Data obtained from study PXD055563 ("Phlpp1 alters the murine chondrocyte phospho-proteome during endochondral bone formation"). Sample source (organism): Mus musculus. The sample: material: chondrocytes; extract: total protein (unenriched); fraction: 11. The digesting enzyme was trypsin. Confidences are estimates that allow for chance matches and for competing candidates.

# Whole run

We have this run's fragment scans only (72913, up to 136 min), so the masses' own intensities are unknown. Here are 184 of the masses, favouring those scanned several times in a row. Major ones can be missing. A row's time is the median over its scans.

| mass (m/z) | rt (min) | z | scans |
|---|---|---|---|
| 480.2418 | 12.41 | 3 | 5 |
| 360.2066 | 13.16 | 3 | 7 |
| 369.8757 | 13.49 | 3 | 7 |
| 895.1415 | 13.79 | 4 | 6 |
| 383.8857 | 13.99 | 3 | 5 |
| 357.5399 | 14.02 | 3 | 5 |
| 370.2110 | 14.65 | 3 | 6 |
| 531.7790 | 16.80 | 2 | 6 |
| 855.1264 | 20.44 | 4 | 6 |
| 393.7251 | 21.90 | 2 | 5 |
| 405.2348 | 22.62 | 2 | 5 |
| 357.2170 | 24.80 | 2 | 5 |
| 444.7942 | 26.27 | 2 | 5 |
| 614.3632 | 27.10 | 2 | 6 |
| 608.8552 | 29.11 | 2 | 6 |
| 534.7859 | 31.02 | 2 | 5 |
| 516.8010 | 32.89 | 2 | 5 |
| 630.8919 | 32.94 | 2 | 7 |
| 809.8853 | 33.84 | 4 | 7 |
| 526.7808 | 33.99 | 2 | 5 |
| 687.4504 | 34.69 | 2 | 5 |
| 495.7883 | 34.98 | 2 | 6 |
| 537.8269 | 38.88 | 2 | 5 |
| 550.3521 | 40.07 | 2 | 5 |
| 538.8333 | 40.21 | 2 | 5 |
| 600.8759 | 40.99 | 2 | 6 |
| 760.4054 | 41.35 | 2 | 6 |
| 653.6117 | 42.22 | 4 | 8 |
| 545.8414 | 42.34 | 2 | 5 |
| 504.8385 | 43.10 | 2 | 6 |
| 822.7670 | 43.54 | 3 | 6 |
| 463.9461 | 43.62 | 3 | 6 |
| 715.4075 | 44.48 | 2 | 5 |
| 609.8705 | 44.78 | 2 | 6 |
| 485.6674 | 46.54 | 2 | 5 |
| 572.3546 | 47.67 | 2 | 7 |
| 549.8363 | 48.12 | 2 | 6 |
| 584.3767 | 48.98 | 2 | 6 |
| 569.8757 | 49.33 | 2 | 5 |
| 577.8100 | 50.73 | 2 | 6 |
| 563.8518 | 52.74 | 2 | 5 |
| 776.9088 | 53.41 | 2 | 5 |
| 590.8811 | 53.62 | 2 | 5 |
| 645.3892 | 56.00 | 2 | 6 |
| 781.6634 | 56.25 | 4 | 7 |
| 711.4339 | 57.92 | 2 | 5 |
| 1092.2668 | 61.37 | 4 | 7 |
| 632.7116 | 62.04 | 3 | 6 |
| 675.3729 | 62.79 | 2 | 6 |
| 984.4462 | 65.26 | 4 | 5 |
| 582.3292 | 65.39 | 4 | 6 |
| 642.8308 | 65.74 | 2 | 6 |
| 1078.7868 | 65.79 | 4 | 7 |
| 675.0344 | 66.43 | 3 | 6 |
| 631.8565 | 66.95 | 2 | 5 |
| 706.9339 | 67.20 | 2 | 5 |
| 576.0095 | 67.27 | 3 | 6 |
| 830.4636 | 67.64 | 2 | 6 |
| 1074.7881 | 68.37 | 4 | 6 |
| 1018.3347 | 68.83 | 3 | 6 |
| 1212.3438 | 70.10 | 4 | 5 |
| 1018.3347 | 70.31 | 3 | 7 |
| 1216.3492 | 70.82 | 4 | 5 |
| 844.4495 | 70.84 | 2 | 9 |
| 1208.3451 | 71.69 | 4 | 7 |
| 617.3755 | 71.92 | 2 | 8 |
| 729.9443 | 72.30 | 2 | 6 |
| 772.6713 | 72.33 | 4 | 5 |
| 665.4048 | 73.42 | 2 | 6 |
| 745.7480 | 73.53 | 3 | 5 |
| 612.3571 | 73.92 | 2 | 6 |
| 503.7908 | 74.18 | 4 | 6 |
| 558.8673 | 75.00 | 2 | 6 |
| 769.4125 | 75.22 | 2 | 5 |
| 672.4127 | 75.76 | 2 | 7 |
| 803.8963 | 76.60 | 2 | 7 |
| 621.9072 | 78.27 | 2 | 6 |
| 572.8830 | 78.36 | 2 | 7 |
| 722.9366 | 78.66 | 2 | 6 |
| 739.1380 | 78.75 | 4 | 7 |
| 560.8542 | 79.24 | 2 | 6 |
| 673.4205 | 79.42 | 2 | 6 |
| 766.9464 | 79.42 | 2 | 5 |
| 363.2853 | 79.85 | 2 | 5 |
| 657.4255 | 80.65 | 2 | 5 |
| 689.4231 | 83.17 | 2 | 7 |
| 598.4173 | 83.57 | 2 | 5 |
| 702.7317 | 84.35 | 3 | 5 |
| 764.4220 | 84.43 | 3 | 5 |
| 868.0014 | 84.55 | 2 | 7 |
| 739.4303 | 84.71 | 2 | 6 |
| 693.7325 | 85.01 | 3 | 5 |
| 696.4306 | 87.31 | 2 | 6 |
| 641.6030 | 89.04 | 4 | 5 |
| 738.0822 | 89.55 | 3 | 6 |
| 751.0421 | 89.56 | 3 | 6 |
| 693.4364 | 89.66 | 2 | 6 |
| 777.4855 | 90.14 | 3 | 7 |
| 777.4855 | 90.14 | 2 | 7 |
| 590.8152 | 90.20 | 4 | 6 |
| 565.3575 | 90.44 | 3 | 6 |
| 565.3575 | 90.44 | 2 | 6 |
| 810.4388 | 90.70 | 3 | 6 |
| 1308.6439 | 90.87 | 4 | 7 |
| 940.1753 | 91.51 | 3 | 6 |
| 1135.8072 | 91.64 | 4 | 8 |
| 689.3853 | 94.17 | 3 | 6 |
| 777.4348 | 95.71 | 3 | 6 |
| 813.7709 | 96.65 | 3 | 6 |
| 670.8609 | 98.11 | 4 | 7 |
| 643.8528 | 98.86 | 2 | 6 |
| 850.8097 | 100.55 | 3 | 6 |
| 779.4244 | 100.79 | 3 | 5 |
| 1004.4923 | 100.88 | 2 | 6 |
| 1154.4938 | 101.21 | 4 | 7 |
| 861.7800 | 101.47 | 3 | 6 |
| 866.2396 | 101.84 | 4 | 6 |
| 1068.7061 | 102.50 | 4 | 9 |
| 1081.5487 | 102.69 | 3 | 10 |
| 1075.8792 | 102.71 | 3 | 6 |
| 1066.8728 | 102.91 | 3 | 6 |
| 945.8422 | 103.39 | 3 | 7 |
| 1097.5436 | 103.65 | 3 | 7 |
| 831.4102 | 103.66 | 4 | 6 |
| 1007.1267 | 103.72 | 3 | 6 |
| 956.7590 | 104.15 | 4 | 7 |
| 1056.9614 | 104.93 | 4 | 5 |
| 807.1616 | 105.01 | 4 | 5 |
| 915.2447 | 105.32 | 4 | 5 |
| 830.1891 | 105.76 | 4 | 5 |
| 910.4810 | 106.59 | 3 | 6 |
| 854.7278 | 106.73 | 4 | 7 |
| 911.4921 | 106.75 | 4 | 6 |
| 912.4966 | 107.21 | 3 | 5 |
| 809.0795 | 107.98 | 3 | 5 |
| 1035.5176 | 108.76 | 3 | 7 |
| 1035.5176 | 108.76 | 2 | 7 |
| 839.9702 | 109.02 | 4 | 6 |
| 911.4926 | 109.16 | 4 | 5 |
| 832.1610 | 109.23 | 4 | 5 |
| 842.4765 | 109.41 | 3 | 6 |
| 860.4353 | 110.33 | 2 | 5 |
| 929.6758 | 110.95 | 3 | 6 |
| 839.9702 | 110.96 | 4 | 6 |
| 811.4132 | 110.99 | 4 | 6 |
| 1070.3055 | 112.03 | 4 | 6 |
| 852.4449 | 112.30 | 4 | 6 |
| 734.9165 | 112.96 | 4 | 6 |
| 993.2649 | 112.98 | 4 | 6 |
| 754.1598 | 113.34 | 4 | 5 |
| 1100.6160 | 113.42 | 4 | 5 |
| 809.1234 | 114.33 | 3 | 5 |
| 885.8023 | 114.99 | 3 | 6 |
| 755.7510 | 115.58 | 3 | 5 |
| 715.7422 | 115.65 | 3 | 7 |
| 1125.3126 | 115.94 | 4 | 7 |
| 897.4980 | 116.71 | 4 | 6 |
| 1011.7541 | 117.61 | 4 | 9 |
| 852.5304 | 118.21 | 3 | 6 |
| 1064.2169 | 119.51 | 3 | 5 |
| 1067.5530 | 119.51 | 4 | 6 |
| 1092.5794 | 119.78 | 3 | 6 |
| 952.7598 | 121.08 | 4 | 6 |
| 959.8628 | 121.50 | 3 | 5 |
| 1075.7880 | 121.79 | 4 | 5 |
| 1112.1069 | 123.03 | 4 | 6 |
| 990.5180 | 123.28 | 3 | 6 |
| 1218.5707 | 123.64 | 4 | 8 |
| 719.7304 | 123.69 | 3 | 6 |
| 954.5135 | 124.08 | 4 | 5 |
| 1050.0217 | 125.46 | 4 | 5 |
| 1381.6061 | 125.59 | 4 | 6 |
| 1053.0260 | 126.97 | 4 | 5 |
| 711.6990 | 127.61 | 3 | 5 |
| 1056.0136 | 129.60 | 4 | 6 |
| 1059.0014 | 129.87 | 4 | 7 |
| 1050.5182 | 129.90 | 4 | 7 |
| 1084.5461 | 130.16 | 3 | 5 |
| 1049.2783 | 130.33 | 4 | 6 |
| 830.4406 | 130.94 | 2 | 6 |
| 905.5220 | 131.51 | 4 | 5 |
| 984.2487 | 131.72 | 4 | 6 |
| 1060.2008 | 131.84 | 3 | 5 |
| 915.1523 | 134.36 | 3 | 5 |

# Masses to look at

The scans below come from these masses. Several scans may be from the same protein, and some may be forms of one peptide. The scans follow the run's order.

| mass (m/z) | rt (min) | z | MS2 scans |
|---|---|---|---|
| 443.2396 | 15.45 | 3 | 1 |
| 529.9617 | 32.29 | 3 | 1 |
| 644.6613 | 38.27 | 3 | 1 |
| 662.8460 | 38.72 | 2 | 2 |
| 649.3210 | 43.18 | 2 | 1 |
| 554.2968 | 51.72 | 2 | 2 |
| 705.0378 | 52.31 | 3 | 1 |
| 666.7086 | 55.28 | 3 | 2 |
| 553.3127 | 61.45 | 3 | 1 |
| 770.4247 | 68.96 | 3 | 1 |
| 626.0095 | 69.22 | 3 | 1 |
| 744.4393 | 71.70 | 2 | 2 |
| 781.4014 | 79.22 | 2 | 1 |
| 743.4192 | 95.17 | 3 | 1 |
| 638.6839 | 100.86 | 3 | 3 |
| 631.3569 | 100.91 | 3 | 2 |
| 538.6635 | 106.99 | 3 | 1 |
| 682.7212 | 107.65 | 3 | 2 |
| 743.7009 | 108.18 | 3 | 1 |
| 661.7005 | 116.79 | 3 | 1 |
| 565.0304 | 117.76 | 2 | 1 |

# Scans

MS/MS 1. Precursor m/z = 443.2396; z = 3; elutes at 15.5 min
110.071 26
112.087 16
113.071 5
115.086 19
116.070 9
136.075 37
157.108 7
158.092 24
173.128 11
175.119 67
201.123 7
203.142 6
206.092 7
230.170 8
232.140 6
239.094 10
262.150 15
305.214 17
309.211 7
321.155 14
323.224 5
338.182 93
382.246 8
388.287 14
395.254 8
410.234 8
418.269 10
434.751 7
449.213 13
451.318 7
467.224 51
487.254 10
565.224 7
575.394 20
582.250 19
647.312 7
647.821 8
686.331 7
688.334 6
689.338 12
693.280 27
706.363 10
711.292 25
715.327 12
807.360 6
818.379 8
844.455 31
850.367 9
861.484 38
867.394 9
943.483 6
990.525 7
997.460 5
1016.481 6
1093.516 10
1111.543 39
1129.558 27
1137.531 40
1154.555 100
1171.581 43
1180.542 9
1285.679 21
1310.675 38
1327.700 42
What each peak is:
112.087: imm. R-17
136.075: imm. Y
157.108: y1-18
158.092: y1-17
175.119: y1
305.214: tag ion
309.211: b2(2+)
321.155: y2-17
338.182: y2
449.213: y3-18
467.224: y3
487.254: b5-17(2+)
565.224: y4-17
582.250: y4
693.280: y5-18
711.292: y5
844.455: b4-17
850.367: y6-17
861.484: b4
867.394: y6
990.525: b5
1327.700: prec
Call: [+304.2071]-RREDEYR, probability 99%
Protein: ATP-dependent clpX-like chaperone, mitochondrial (Clpx, Q9JHS4)

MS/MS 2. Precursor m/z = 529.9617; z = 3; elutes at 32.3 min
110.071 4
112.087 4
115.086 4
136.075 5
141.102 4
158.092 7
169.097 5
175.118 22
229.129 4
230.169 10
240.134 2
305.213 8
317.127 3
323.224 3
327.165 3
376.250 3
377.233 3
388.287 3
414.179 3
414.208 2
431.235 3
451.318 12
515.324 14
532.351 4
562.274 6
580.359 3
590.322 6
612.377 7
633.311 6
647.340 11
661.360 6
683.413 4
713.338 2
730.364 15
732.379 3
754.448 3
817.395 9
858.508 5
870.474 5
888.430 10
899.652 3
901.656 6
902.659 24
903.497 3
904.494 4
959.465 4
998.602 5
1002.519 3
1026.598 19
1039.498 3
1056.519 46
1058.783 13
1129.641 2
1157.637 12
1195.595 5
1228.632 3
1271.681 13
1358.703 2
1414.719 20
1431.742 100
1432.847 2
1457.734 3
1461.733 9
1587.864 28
What each peak is:
112.087: imm. R-17
141.102: int. PA-28
158.092: y1-17
169.097: int. PA
175.118: y1
229.129: y2-17
240.134: int. PAA
305.213: tag ion
317.127: int. AMN
327.165: int. PAAS
376.250: b1
377.233: b5-18(2+)
414.179: int. PAMN
414.208: y4-17
431.235: y4
515.324: b2-17
532.351: b2
562.274: y5
612.377: b3-17
633.311: y6
683.413: b4-17
713.338: y7-17
730.364: y7
754.448: b5-17
817.395: y8
858.508: b6
888.430: y9
959.465: y10
998.602: a8
1026.598: b8
1039.498: y11-17
1056.519: y11
1129.641: a9
1157.637: b9
1195.595: y12-17
1271.681: b10
1587.864: prec
Call: [+304.2071]-ARPAASPAMNAAR, probability 99%
Protein: Phosphoribosyl pyrophosphate synthetase-associated protein 1 (Prpsap1, B1AT82)

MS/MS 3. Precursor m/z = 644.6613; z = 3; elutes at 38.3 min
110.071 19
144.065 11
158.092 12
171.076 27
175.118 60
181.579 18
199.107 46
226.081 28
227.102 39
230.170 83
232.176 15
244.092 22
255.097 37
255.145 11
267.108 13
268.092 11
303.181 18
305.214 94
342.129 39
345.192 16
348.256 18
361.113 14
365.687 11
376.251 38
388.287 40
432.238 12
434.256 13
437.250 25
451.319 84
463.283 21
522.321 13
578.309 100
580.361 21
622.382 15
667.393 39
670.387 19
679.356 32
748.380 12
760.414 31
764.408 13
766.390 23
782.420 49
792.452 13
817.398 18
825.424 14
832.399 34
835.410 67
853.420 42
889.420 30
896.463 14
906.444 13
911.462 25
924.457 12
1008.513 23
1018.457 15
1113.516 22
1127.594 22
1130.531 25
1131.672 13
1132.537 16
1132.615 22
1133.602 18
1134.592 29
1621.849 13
What each peak is:
305.214: tag ion
342.129: int. PED
348.256: a1
376.251: b1
451.319: y1
463.283: b2
578.309: b3
580.361: y2
667.393: y3
679.356: b4
748.380: b5-18
764.408: y4-18
766.390: b5
782.420: y4
825.424: a6
835.410: b6-18
853.420: b6
896.463: a7
906.444: b7-18
911.462: y5
924.457: b7
1008.513: y6
1132.537: b9-18
Call: [+304.2071]-ASDTSSAPEDSEK[+304.2071], probability 99%
Protein: Sodium-dependent phosphate transporter 2 (Slc20a2, Q80UP8)

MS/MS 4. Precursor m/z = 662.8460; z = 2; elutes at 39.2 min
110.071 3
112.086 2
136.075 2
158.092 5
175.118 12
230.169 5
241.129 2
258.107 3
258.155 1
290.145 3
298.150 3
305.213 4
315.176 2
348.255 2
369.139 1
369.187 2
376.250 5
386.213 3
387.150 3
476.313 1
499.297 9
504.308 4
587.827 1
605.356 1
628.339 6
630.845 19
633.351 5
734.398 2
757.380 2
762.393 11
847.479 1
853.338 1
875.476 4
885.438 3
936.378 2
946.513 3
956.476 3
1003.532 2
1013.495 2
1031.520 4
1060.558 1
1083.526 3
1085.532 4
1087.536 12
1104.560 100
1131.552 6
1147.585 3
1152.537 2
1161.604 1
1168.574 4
What each peak is:
112.086: imm. R-17
158.092: y1-17
175.118: y1
258.155: y2-64
305.213: tag ion
315.176: y3-64
348.255: a1
376.250: b1
386.213: y4-64
476.313: a2
499.297: y5-64
504.308: b2
605.356: a3
628.339: y6-64
630.845: prec-64(2+)
633.351: b3
734.398: a4
757.380: y7-64
762.393: b4
847.479: a5
875.476: b5
885.438: y8-64
946.513: b6
1003.532: b7
Call: [+304.2071]-AQEELAGM[+15.9949]R, probability 99%
Protein: Ankycorbin (Rai14, Q9EP71)

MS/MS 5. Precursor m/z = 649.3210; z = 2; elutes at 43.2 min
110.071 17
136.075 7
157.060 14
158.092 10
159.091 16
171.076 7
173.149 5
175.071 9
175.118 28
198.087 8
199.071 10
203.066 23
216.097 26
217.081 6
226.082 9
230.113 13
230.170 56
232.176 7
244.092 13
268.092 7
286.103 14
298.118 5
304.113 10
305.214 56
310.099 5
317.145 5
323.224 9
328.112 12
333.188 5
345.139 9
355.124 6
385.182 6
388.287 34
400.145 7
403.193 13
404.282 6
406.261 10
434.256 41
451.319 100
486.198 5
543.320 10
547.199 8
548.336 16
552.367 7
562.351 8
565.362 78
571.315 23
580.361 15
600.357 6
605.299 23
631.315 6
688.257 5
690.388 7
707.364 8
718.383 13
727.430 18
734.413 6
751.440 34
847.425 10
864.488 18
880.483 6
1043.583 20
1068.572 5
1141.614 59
What each peak is:
159.091: imm. W
175.071: a2
203.066: b2
286.103: b3-18
304.113: b3
305.214: tag ion
345.139: int. TNE
400.145: b4-18
451.319: y1
547.199: b5
548.336: y2-17
565.362: y2
734.413: y3-17
751.440: y3
880.483: y4
Call: SDTNEWNK[+304.2071], probability 99%
Protein: Ankycorbin (Rai14, Q9EP71)

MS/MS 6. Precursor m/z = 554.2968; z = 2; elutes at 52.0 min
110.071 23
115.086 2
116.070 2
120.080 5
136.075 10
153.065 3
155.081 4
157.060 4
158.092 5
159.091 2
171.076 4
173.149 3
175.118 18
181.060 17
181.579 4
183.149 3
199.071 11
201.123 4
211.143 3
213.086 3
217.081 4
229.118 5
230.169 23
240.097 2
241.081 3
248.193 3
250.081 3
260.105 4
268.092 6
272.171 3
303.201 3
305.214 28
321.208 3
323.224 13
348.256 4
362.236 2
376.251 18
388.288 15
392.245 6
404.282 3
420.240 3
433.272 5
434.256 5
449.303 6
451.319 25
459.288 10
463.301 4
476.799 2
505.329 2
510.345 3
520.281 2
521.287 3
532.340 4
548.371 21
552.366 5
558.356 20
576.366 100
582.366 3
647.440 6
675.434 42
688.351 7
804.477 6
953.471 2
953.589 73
What each peak is: none
Call: no peptide assigned

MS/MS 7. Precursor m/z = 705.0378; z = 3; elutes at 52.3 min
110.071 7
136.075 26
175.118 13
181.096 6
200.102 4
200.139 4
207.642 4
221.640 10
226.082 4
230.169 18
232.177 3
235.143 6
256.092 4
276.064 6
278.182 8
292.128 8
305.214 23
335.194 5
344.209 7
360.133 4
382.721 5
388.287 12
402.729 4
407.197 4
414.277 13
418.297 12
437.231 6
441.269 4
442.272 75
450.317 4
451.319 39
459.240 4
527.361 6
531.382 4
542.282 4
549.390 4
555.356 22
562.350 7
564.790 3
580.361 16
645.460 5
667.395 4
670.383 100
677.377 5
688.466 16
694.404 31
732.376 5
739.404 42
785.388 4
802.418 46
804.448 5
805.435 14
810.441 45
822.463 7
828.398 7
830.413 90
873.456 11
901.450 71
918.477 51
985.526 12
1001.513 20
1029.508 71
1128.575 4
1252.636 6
What each peak is:
110.071: imm. H
136.075: imm. Y
200.102: int. AQ
221.640: b1(2+)
276.064: int. DC[+57.0215]
278.182: b2(2+)
292.128: int. YQ
305.214: tag ion
360.133: int. C[+57.0215]AQ
402.729: y4-18(2+)
414.277: a1
442.272: b1
451.319: y1
527.361: a2
555.356: b2
562.350: y2-18
564.790: b7(2+)
580.361: y2
670.383: b3
677.377: y3-17
694.404: y3
802.418: a4
804.448: y4-18
805.435: y4-17
822.463: y4
830.413: b4
873.456: a5
901.450: b5
985.526: y5
1001.513: a6
1029.508: b6
1128.575: b7
Call: [+304.2071]-HIDC[+57.0215]AQVYQNEK[+304.2071], probability 99%
Protein: Aldo-keto reductase family 1 member B1 (Akr1b1, P45376)

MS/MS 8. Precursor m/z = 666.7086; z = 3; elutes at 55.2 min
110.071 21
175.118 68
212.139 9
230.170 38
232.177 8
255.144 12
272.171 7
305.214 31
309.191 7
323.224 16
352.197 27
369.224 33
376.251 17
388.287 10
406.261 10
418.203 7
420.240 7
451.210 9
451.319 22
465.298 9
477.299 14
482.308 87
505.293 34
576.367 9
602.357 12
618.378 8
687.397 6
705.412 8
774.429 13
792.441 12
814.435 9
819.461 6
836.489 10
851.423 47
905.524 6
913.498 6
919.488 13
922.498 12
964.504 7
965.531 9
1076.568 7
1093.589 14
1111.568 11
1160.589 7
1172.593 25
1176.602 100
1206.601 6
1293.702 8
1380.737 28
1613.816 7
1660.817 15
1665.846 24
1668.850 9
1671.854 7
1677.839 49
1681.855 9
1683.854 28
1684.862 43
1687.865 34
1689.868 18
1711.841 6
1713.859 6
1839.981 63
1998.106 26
What each peak is:
175.118: y1
305.214: tag ion
376.251: b1
477.299: a2
505.293: b2
618.378: b3
687.397: b4-18
705.412: b4
774.429: b5-18
792.441: b5
819.461: y4-17
836.489: y4
905.524: b6
965.531: y5
1076.568: y6-17
1093.589: y6
1293.702: y8
1380.737: y9
1998.106: prec
Call: [+304.2071]-AEISSIQENK[+304.2071]DR, probability 99%
Protein: Ankycorbin (Rai14, Q9EP71)

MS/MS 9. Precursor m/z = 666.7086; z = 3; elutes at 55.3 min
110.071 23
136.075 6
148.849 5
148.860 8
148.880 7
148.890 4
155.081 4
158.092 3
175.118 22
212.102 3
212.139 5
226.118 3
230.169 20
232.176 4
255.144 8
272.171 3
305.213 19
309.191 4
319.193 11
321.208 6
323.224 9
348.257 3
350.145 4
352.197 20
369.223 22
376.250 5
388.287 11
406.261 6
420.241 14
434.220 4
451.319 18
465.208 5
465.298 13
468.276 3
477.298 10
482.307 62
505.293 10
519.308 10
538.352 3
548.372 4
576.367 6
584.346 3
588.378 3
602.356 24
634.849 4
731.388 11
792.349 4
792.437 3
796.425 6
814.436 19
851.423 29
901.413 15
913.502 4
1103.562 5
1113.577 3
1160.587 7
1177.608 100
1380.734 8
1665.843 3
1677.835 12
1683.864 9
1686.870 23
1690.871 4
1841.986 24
Same precursor as scan 8 and at about the same time. Recurring here: that scan's b1, b2, b5, y1 and y9.
What each peak is:
158.092: y1-17
175.118: y1
305.213: tag ion
348.257: a1
376.250: b1
477.298: a2
505.293: b2
792.437: b5
1380.734: y9
Call: [+304.2071]-AEISSIQENK[+304.2071]DR, probability 90%
Protein: Ankycorbin (Rai14, Q9EP71)

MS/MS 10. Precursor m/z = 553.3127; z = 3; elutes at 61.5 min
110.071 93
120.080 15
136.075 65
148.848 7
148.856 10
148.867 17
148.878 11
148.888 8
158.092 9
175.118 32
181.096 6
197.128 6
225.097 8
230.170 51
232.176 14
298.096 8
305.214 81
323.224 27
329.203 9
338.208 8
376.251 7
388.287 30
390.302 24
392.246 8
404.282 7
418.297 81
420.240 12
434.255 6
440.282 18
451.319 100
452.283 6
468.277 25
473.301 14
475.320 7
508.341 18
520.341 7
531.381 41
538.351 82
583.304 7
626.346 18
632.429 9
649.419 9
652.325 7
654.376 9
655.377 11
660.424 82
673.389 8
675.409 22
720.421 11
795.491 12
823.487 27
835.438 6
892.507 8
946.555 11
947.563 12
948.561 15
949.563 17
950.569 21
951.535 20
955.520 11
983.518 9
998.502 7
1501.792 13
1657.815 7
What each peak is:
110.071: imm. H
136.075: imm. Y
225.097: int. HS
298.096: int. C[+57.0215]H
305.214: tag ion
329.203: y3-18(2+)
338.208: y3(2+)
390.302: a1
418.297: b1
451.319: y1
520.341: y2-18
531.381: b2
538.351: y2
632.429: a3
660.424: b3
675.409: y3
795.491: a4
823.487: b4
835.438: y4
955.520: a5
983.518: b5
998.502: y5
Call: [+304.2071]-LIEYC[+57.0215]HSK[+304.2071], probability 99%
Protein: Aldo-keto reductase family 1 member B1 (Akr1b1, P45376)

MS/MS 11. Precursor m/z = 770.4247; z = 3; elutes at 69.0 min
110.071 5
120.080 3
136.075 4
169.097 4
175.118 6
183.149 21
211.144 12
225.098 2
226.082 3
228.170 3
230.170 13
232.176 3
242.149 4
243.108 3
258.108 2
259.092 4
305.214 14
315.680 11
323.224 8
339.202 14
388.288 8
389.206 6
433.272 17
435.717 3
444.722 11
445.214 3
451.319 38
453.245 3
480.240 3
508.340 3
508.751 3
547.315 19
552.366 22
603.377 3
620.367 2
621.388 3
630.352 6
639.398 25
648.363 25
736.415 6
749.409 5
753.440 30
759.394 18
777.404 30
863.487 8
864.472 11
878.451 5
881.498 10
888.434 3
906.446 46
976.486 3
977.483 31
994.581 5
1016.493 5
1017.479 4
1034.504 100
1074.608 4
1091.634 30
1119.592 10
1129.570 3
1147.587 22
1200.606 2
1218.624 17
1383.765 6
What each peak is:
169.097: int. AP
183.149: int. PL-28
211.144: int. PL
242.149: int. LQ
243.108: int. QN
258.108: int. EAG
259.092: int. EE
305.214: tag ion
339.202: int. PLQ
433.272: b1
451.319: y1
453.245: int. PLQN
547.315: b2
552.366: y2
620.367: a3
621.388: y3-18
630.352: b3-18
639.398: y3
648.363: b3
736.415: y4-17
749.409: a4
753.440: y4
759.394: b4-18
777.404: b4
863.487: y5-18
864.472: y5-17
878.451: a5
881.498: y5
888.434: b5-18
906.446: b5
977.483: b6
994.581: y6
1016.493: b7-18
1017.479: b7-17
1034.504: b7
1074.608: y7-17
1091.634: y7
1119.592: a8
1129.570: b8-18
1147.587: b8
1200.606: b9-18
1218.624: b9
Call: [+304.2071]-QNTEEAGLAPLQNSTK[+304.2071], probability 99%
Protein: Cell division cycle protein 16 homolog (Cdc16, Q8R349)

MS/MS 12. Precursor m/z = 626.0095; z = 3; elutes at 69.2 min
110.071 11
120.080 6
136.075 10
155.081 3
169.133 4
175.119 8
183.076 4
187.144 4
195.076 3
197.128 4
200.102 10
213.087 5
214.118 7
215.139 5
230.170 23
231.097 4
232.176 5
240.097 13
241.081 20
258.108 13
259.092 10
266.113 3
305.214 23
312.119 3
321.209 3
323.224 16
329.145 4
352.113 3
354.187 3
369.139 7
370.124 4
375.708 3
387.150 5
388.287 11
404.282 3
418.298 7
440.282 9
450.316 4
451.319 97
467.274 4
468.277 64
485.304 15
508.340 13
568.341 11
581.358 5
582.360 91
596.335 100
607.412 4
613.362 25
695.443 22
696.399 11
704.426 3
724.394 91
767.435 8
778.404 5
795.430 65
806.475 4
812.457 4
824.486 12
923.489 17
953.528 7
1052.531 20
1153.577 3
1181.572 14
What each peak is:
136.075: imm. Y
200.102: int. QA
231.097: int. EE-28
240.097: int. QE-18
241.081: int. EE-18
258.108: int. QE
259.092: int. EE
305.214: tag ion
329.145: int. AQE
369.139: int. QEE-18
387.150: int. QEE
440.282: a1
451.319: y1
468.277: b1
568.341: a2
582.360: y2
596.335: b2
695.443: y3
696.399: a3
724.394: b3
767.435: a4
778.404: b4-17
795.430: b4
806.475: y4-18
824.486: y4
923.489: b5
953.528: y5
1052.531: b6
1153.577: a7
1181.572: b7
Call: [+304.2071]-YQQAQEEIMK[+304.2071], probability 99%
Protein: Ankycorbin (Rai14, Q9EP71)

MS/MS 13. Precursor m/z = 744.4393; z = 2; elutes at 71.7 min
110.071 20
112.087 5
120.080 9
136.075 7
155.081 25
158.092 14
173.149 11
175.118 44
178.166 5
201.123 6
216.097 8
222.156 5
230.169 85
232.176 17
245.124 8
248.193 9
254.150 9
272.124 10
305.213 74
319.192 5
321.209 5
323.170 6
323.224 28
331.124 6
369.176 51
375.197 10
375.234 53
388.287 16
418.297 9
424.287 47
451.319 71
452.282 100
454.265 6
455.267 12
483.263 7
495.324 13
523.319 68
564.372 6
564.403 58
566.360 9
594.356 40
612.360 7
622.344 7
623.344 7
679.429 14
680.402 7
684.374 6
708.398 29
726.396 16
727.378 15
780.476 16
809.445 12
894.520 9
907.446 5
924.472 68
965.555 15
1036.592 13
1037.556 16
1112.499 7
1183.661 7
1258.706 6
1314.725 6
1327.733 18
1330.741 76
What each peak is:
120.080: imm. F
216.097: int. NT
305.213: tag ion
331.124: int. NTD
424.287: a1
451.319: y1
452.282: b1
495.324: a2
523.319: b2
564.403: y2
566.360: a3
594.356: b3
679.429: y3
680.402: a4
708.398: b4
780.476: y4
809.445: b5
894.520: y5
907.446: b6-17
924.472: b6
965.555: y6
1036.592: y7
1037.556: b7
Call: [+304.2071]-FAANTDLK[+304.2071], probability 99%
Protein: ADP-dependent glucokinase (Adpgk, Q8VDL4)

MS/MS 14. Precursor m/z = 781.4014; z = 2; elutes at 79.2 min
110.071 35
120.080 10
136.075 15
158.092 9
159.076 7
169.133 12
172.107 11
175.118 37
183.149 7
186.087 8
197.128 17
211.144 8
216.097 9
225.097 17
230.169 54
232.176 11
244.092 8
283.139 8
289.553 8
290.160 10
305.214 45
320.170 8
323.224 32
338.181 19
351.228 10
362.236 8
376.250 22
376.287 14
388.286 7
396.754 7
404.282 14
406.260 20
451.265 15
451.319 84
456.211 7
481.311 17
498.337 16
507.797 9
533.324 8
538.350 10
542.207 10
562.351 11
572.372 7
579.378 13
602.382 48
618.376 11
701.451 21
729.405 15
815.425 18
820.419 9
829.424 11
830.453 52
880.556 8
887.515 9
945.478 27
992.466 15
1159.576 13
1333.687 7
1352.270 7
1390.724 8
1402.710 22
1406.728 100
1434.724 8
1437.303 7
What each peak is: none
Call: no peptide assigned
Some peaks fit a peptide that may have been co-isolated: [+304.2071]-VVDDTAC[+57.0215]PLLR (2+), giving y1 175.118, y4 498.337, b3 618.376, y6 729.405, y7 830.453, y8 945.478, y10 1159.576

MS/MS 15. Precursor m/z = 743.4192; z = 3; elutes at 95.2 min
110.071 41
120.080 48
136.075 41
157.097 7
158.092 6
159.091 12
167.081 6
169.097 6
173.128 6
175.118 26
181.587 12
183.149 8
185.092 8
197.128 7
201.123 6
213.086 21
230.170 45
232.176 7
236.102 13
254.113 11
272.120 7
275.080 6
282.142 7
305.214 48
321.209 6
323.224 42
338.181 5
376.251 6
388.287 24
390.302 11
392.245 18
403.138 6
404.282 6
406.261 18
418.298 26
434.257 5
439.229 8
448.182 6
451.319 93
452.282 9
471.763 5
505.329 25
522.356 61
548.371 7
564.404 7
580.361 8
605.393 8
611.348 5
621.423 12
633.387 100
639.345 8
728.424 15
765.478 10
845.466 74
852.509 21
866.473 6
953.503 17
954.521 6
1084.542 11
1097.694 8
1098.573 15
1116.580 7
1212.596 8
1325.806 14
What each peak is:
120.080: imm. F
157.097: int. PS-28
167.081: int. PS-18
173.128: int. IS-28
185.092: int. PS
201.123: int. IS
213.086: int. PD
305.214: tag ion
392.245: b1
451.319: y1
505.329: b2
522.356: y2
605.393: a3
621.423: y3
633.387: b3
765.478: y5
845.466: b5
852.509: y6
1098.573: b8-18
1116.580: b8
Call: [+304.2071]-SLQPDPSSFISGSVAK[+304.2071], probability 99%
Protein: RalBP1-associated Eps domain-containing protein 2 (Reps2, Q80XA6)

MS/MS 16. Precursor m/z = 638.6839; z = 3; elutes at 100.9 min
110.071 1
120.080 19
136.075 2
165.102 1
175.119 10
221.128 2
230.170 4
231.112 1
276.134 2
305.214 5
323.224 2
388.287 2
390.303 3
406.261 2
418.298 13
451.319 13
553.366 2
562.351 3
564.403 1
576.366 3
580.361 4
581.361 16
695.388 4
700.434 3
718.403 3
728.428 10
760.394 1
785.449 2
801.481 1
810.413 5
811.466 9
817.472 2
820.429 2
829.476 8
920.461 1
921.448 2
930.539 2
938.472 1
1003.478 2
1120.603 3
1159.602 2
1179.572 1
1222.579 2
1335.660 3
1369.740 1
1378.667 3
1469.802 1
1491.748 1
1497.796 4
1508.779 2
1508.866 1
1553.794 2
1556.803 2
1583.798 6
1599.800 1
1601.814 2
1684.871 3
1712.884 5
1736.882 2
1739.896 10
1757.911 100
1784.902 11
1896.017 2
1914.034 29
What each peak is: none
Call: no reliable match

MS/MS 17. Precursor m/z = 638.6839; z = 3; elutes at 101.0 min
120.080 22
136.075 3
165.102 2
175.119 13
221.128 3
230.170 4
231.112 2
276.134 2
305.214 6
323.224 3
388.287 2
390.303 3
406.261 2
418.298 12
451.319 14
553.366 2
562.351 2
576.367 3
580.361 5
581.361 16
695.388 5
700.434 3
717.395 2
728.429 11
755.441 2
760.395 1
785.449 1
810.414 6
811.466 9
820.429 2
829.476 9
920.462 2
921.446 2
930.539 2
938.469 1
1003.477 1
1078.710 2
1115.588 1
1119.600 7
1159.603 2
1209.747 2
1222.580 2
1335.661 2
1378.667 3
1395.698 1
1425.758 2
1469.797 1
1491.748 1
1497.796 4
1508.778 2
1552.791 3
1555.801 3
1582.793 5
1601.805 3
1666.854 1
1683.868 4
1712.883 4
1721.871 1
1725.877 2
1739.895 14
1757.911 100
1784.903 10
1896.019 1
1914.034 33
What each peak is: none
Call: no confident match

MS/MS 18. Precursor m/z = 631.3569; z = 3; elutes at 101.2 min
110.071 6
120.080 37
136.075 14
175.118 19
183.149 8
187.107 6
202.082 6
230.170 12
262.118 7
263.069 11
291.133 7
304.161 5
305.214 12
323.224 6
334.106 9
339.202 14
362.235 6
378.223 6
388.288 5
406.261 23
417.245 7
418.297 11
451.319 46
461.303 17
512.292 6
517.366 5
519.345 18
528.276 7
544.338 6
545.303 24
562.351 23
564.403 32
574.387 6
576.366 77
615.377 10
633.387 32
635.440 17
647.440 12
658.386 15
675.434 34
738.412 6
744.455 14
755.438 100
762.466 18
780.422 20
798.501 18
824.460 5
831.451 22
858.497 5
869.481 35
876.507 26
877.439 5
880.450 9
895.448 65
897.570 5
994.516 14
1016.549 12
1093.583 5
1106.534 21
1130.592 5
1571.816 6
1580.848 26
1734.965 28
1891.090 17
What each peak is:
120.080: imm. F
175.118: y1
187.107: int. VS
202.082: int. SN
262.118: int. NF
304.161: y2
305.214: tag ion
339.202: int. PLQ
378.223: y6(2+)
406.261: b1
417.245: y3
519.345: b2
528.276: y4-17
545.303: y4
576.366: b3
647.440: a4
658.386: y5
675.434: b4
738.412: y6-17
744.455: b5-18
755.438: y6
762.466: b5
858.497: b6-18
869.481: y7
876.507: b6
1016.549: y8
1130.592: y9
Call: [+304.2071]-TIGVSNFNPLQIER, probability 99%
Protein: Aldo-keto reductase family 1 member B1 (Akr1b1, P45376)

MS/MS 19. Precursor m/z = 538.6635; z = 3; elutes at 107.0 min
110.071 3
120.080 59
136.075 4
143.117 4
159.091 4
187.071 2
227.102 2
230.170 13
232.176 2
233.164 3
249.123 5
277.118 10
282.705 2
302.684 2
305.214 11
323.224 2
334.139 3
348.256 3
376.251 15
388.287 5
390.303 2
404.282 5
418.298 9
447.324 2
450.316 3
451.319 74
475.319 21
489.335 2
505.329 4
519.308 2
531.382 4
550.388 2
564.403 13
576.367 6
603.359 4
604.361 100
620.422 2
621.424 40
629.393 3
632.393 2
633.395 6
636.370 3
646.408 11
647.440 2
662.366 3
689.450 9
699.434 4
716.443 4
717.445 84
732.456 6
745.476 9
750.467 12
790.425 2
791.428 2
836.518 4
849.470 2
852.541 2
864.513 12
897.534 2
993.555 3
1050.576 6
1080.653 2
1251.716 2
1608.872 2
What each peak is:
120.080: imm. F
187.071: int. DA
282.705: y2(2+)
305.214: tag ion
334.139: int. ADF
390.303: a1
418.298: b1
451.319: y1
531.382: b2
564.403: y2
646.408: b3
689.450: a4
699.434: b4-18
717.445: b4
897.534: y5
1050.576: b7
Call: [+304.2071]-ILDAADFIK[+304.2071], probability 75%; alternatively anything else, probability 25%
Protein: General transcription factor II-I repeat domain-containing protein 2 (Gtf2ird2, Q99NI3), if the peptide is right

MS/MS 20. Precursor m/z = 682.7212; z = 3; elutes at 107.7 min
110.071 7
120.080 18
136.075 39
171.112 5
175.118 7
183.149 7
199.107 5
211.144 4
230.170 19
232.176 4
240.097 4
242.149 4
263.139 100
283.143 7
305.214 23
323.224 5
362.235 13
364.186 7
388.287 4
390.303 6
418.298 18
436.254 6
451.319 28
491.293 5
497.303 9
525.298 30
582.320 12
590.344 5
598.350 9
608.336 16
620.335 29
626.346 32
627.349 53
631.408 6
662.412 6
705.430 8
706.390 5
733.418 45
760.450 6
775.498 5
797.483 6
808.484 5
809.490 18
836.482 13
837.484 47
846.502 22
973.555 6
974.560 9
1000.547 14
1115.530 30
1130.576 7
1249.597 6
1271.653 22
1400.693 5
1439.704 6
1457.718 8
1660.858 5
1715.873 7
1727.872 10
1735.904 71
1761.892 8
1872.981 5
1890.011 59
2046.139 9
What each peak is:
120.080: imm. F
305.214: tag ion
390.303: a1
418.298: b1
451.319: y1
631.408: b4
662.412: y3
760.450: b5
775.498: y4
1271.653: b9
2046.139: prec
Call: [+304.2071]-LGGVEFNIDLPNK[+304.2071] plus a sodium ion in place of a proton (+21.982 Da), site not determined, probability 40%; alternatively anything else, probability 60%
Protein: Copper transport protein ATOX1 (Atox1, O08997), if the peptide is right

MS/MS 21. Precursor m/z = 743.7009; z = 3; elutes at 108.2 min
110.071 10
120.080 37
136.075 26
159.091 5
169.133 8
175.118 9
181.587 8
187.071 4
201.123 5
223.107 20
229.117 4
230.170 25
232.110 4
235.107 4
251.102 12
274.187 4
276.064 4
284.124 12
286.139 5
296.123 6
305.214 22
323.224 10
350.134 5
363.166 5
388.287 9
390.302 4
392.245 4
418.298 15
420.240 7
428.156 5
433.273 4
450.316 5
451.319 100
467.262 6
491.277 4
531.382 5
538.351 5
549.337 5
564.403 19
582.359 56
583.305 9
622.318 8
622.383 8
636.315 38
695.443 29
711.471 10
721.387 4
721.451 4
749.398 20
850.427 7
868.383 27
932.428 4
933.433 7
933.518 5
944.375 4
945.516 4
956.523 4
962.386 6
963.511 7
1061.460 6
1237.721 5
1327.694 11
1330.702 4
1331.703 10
What each peak is:
120.080: imm. F
136.075: imm. Y
223.107: a2
251.102: b2
286.139: int. GEV
305.214: tag ion
350.134: int. YGE
363.166: int. FSQ
451.319: y1
582.359: y2
695.443: y3
944.375: b8-18
962.386: b8
1061.460: b9
Call: SYFSQYGEVVDC[+57.0215]VIMK[+304.2071], probability 90%
Protein: DAZ-associated protein 1 (Dazap1, Q9JII5)

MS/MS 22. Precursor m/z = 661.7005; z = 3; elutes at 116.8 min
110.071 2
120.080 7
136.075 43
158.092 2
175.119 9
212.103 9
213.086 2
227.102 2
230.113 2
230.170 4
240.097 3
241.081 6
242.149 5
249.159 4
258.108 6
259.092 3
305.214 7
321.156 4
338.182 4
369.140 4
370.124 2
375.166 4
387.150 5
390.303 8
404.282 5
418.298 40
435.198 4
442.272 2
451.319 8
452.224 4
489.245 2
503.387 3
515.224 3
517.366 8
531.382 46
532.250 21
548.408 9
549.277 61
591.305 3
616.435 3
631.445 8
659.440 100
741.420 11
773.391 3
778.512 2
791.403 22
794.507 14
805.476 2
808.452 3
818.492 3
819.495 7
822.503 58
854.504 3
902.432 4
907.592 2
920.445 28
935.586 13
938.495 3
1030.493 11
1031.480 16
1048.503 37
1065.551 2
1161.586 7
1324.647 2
What each peak is:
136.075: imm. Y
158.092: y1-17
175.119: y1
212.103: int. PN
230.113: int. QE-28
240.097: int. QE-18
241.081: int. EE-18
242.149: int. LQ
258.108: int. QE
259.092: int. EE
305.214: tag ion
321.156: y2-17
338.182: y2
369.140: int. QEE-18
375.166: int. PNY
387.150: int. QEE
390.303: a1
418.298: b1
435.198: y3-17
452.224: y3
503.387: a2
531.382: b2
532.250: y4-17
549.277: y4
631.445: a3
659.440: b3
773.391: y6-18
791.403: y6
794.507: a4
805.476: b4-17
822.503: b4
902.432: y7-18
907.592: a5
920.445: y7
935.586: b5
1030.493: y8-18
1031.480: y8-17
1048.503: y8
1161.586: y9
1324.647: y10
Call: [+304.2071]-LLQYIQEEIPNYR, probability 99%
Protein: Phosphoribosyl pyrophosphate synthetase-associated protein 1 (Prpsap1, B1AT82)

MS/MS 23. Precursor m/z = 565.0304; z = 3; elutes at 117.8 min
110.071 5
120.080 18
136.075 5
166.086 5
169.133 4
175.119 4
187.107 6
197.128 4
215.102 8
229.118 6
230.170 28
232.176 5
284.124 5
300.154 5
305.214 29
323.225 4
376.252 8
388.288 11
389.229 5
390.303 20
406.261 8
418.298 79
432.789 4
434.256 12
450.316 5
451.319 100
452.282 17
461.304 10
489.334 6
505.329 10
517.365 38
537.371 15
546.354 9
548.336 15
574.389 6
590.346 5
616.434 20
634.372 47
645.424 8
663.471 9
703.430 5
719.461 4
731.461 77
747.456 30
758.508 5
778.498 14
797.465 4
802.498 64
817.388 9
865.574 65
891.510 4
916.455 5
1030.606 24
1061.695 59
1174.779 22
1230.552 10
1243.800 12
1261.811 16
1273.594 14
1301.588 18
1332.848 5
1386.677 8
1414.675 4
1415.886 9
What each peak is:
187.107: int. VD-28
215.102: int. VD
229.118: int. ID
300.154: int. DAI
305.214: tag ion
390.303: a1
418.298: b1
451.319: y1
517.365: b2
616.434: b3
663.471: y3
731.461: b4
778.498: y4
802.498: b5
1030.606: b7
Call: [+304.2071]-IVVDAIDVLK[+304.2071], probability 99%
Protein: DNA-dependent protein kinase catalytic subunit (Prkdc, P97313)

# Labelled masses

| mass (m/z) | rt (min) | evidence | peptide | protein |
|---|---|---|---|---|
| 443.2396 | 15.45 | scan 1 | [+304.2071]-RREDEYR | Clpx |
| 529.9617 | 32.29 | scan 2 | [+304.2071]-ARPAASPAMNAAR | Prpsap1 |
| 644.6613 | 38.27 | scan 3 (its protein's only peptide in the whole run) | [+304.2071]-ASDTSSAPEDSEK[+304.2071] | Slc20a2 (rests on one peptide) |
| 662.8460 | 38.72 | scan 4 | [+304.2071]-AQEELAGM[+15.9949]R | Rai14 |
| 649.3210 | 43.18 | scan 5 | SDTNEWNK[+304.2071] | Rai14 |
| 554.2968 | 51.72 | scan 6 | not assigned | - |
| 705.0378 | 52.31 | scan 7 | [+304.2071]-HIDC[+57.0215]AQVYQNEK[+304.2071] | Akr1b1 |
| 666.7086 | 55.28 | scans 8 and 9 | [+304.2071]-AEISSIQENK[+304.2071]DR | Rai14 |
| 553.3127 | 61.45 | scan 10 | [+304.2071]-LIEYC[+57.0215]HSK[+304.2071] | Akr1b1 |
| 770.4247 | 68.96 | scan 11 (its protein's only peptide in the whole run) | [+304.2071]-QNTEEAGLAPLQNSTK[+304.2071] | Cdc16 (rests on one peptide) |
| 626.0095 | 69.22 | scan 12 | [+304.2071]-YQQAQEEIMK[+304.2071] | Rai14 |
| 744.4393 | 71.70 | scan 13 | [+304.2071]-FAANTDLK[+304.2071] | Adpgk |
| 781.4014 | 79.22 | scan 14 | not assigned | - |
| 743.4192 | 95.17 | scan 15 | [+304.2071]-SLQPDPSSFISGSVAK[+304.2071] | Reps2 |
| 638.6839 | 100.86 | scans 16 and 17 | not assigned | - |
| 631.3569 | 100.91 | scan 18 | [+304.2071]-TIGVSNFNPLQIER | Akr1b1 |
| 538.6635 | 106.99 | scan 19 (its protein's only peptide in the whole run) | [+304.2071]-ILDAADFIK[+304.2071] (uncertain) | Gtf2ird2, if the peptide is right (rests on one peptide) |
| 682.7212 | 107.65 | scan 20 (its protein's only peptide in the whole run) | [+304.2071]-LGGVEFNIDLPNK[+304.2071] with a sodium ion in place of a proton (+21.982 Da) (unlocalised) (only a guess) | Atox1, if the peptide is right (rests on one peptide) |
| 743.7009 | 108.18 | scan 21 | SYFSQYGEVVDC[+57.0215]VIMK[+304.2071] | Dazap1 |
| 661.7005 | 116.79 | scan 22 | [+304.2071]-LLQYIQEEIPNYR | Prpsap1 |
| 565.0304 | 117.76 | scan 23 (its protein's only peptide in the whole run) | [+304.2071]-IVVDAIDVLK[+304.2071] | Prkdc (rests on one peptide) |

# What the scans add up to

- Scans 2 and 22: 2 peptides of Phosphoribosyl pyrophosphate synthetase-associated protein 1 (Prpsap1, B1AT82). These scans cover residues 22-34 and 186-198 of its 385 residues.
- Scans 4, 5, 8, 9 and 12: 4 peptides of Ankycorbin (Rai14, Q9EP71). These scans cover residues 11-18, 314-325, 601-610 and 858-866 of its 979 residues.
- Scans 7, 10 and 18: 3 peptides of Aldo-keto reductase family 1 member B1 (Akr1b1, P45376). These scans cover residues 42-53, 156-169 and 196-203 of its 316 residues.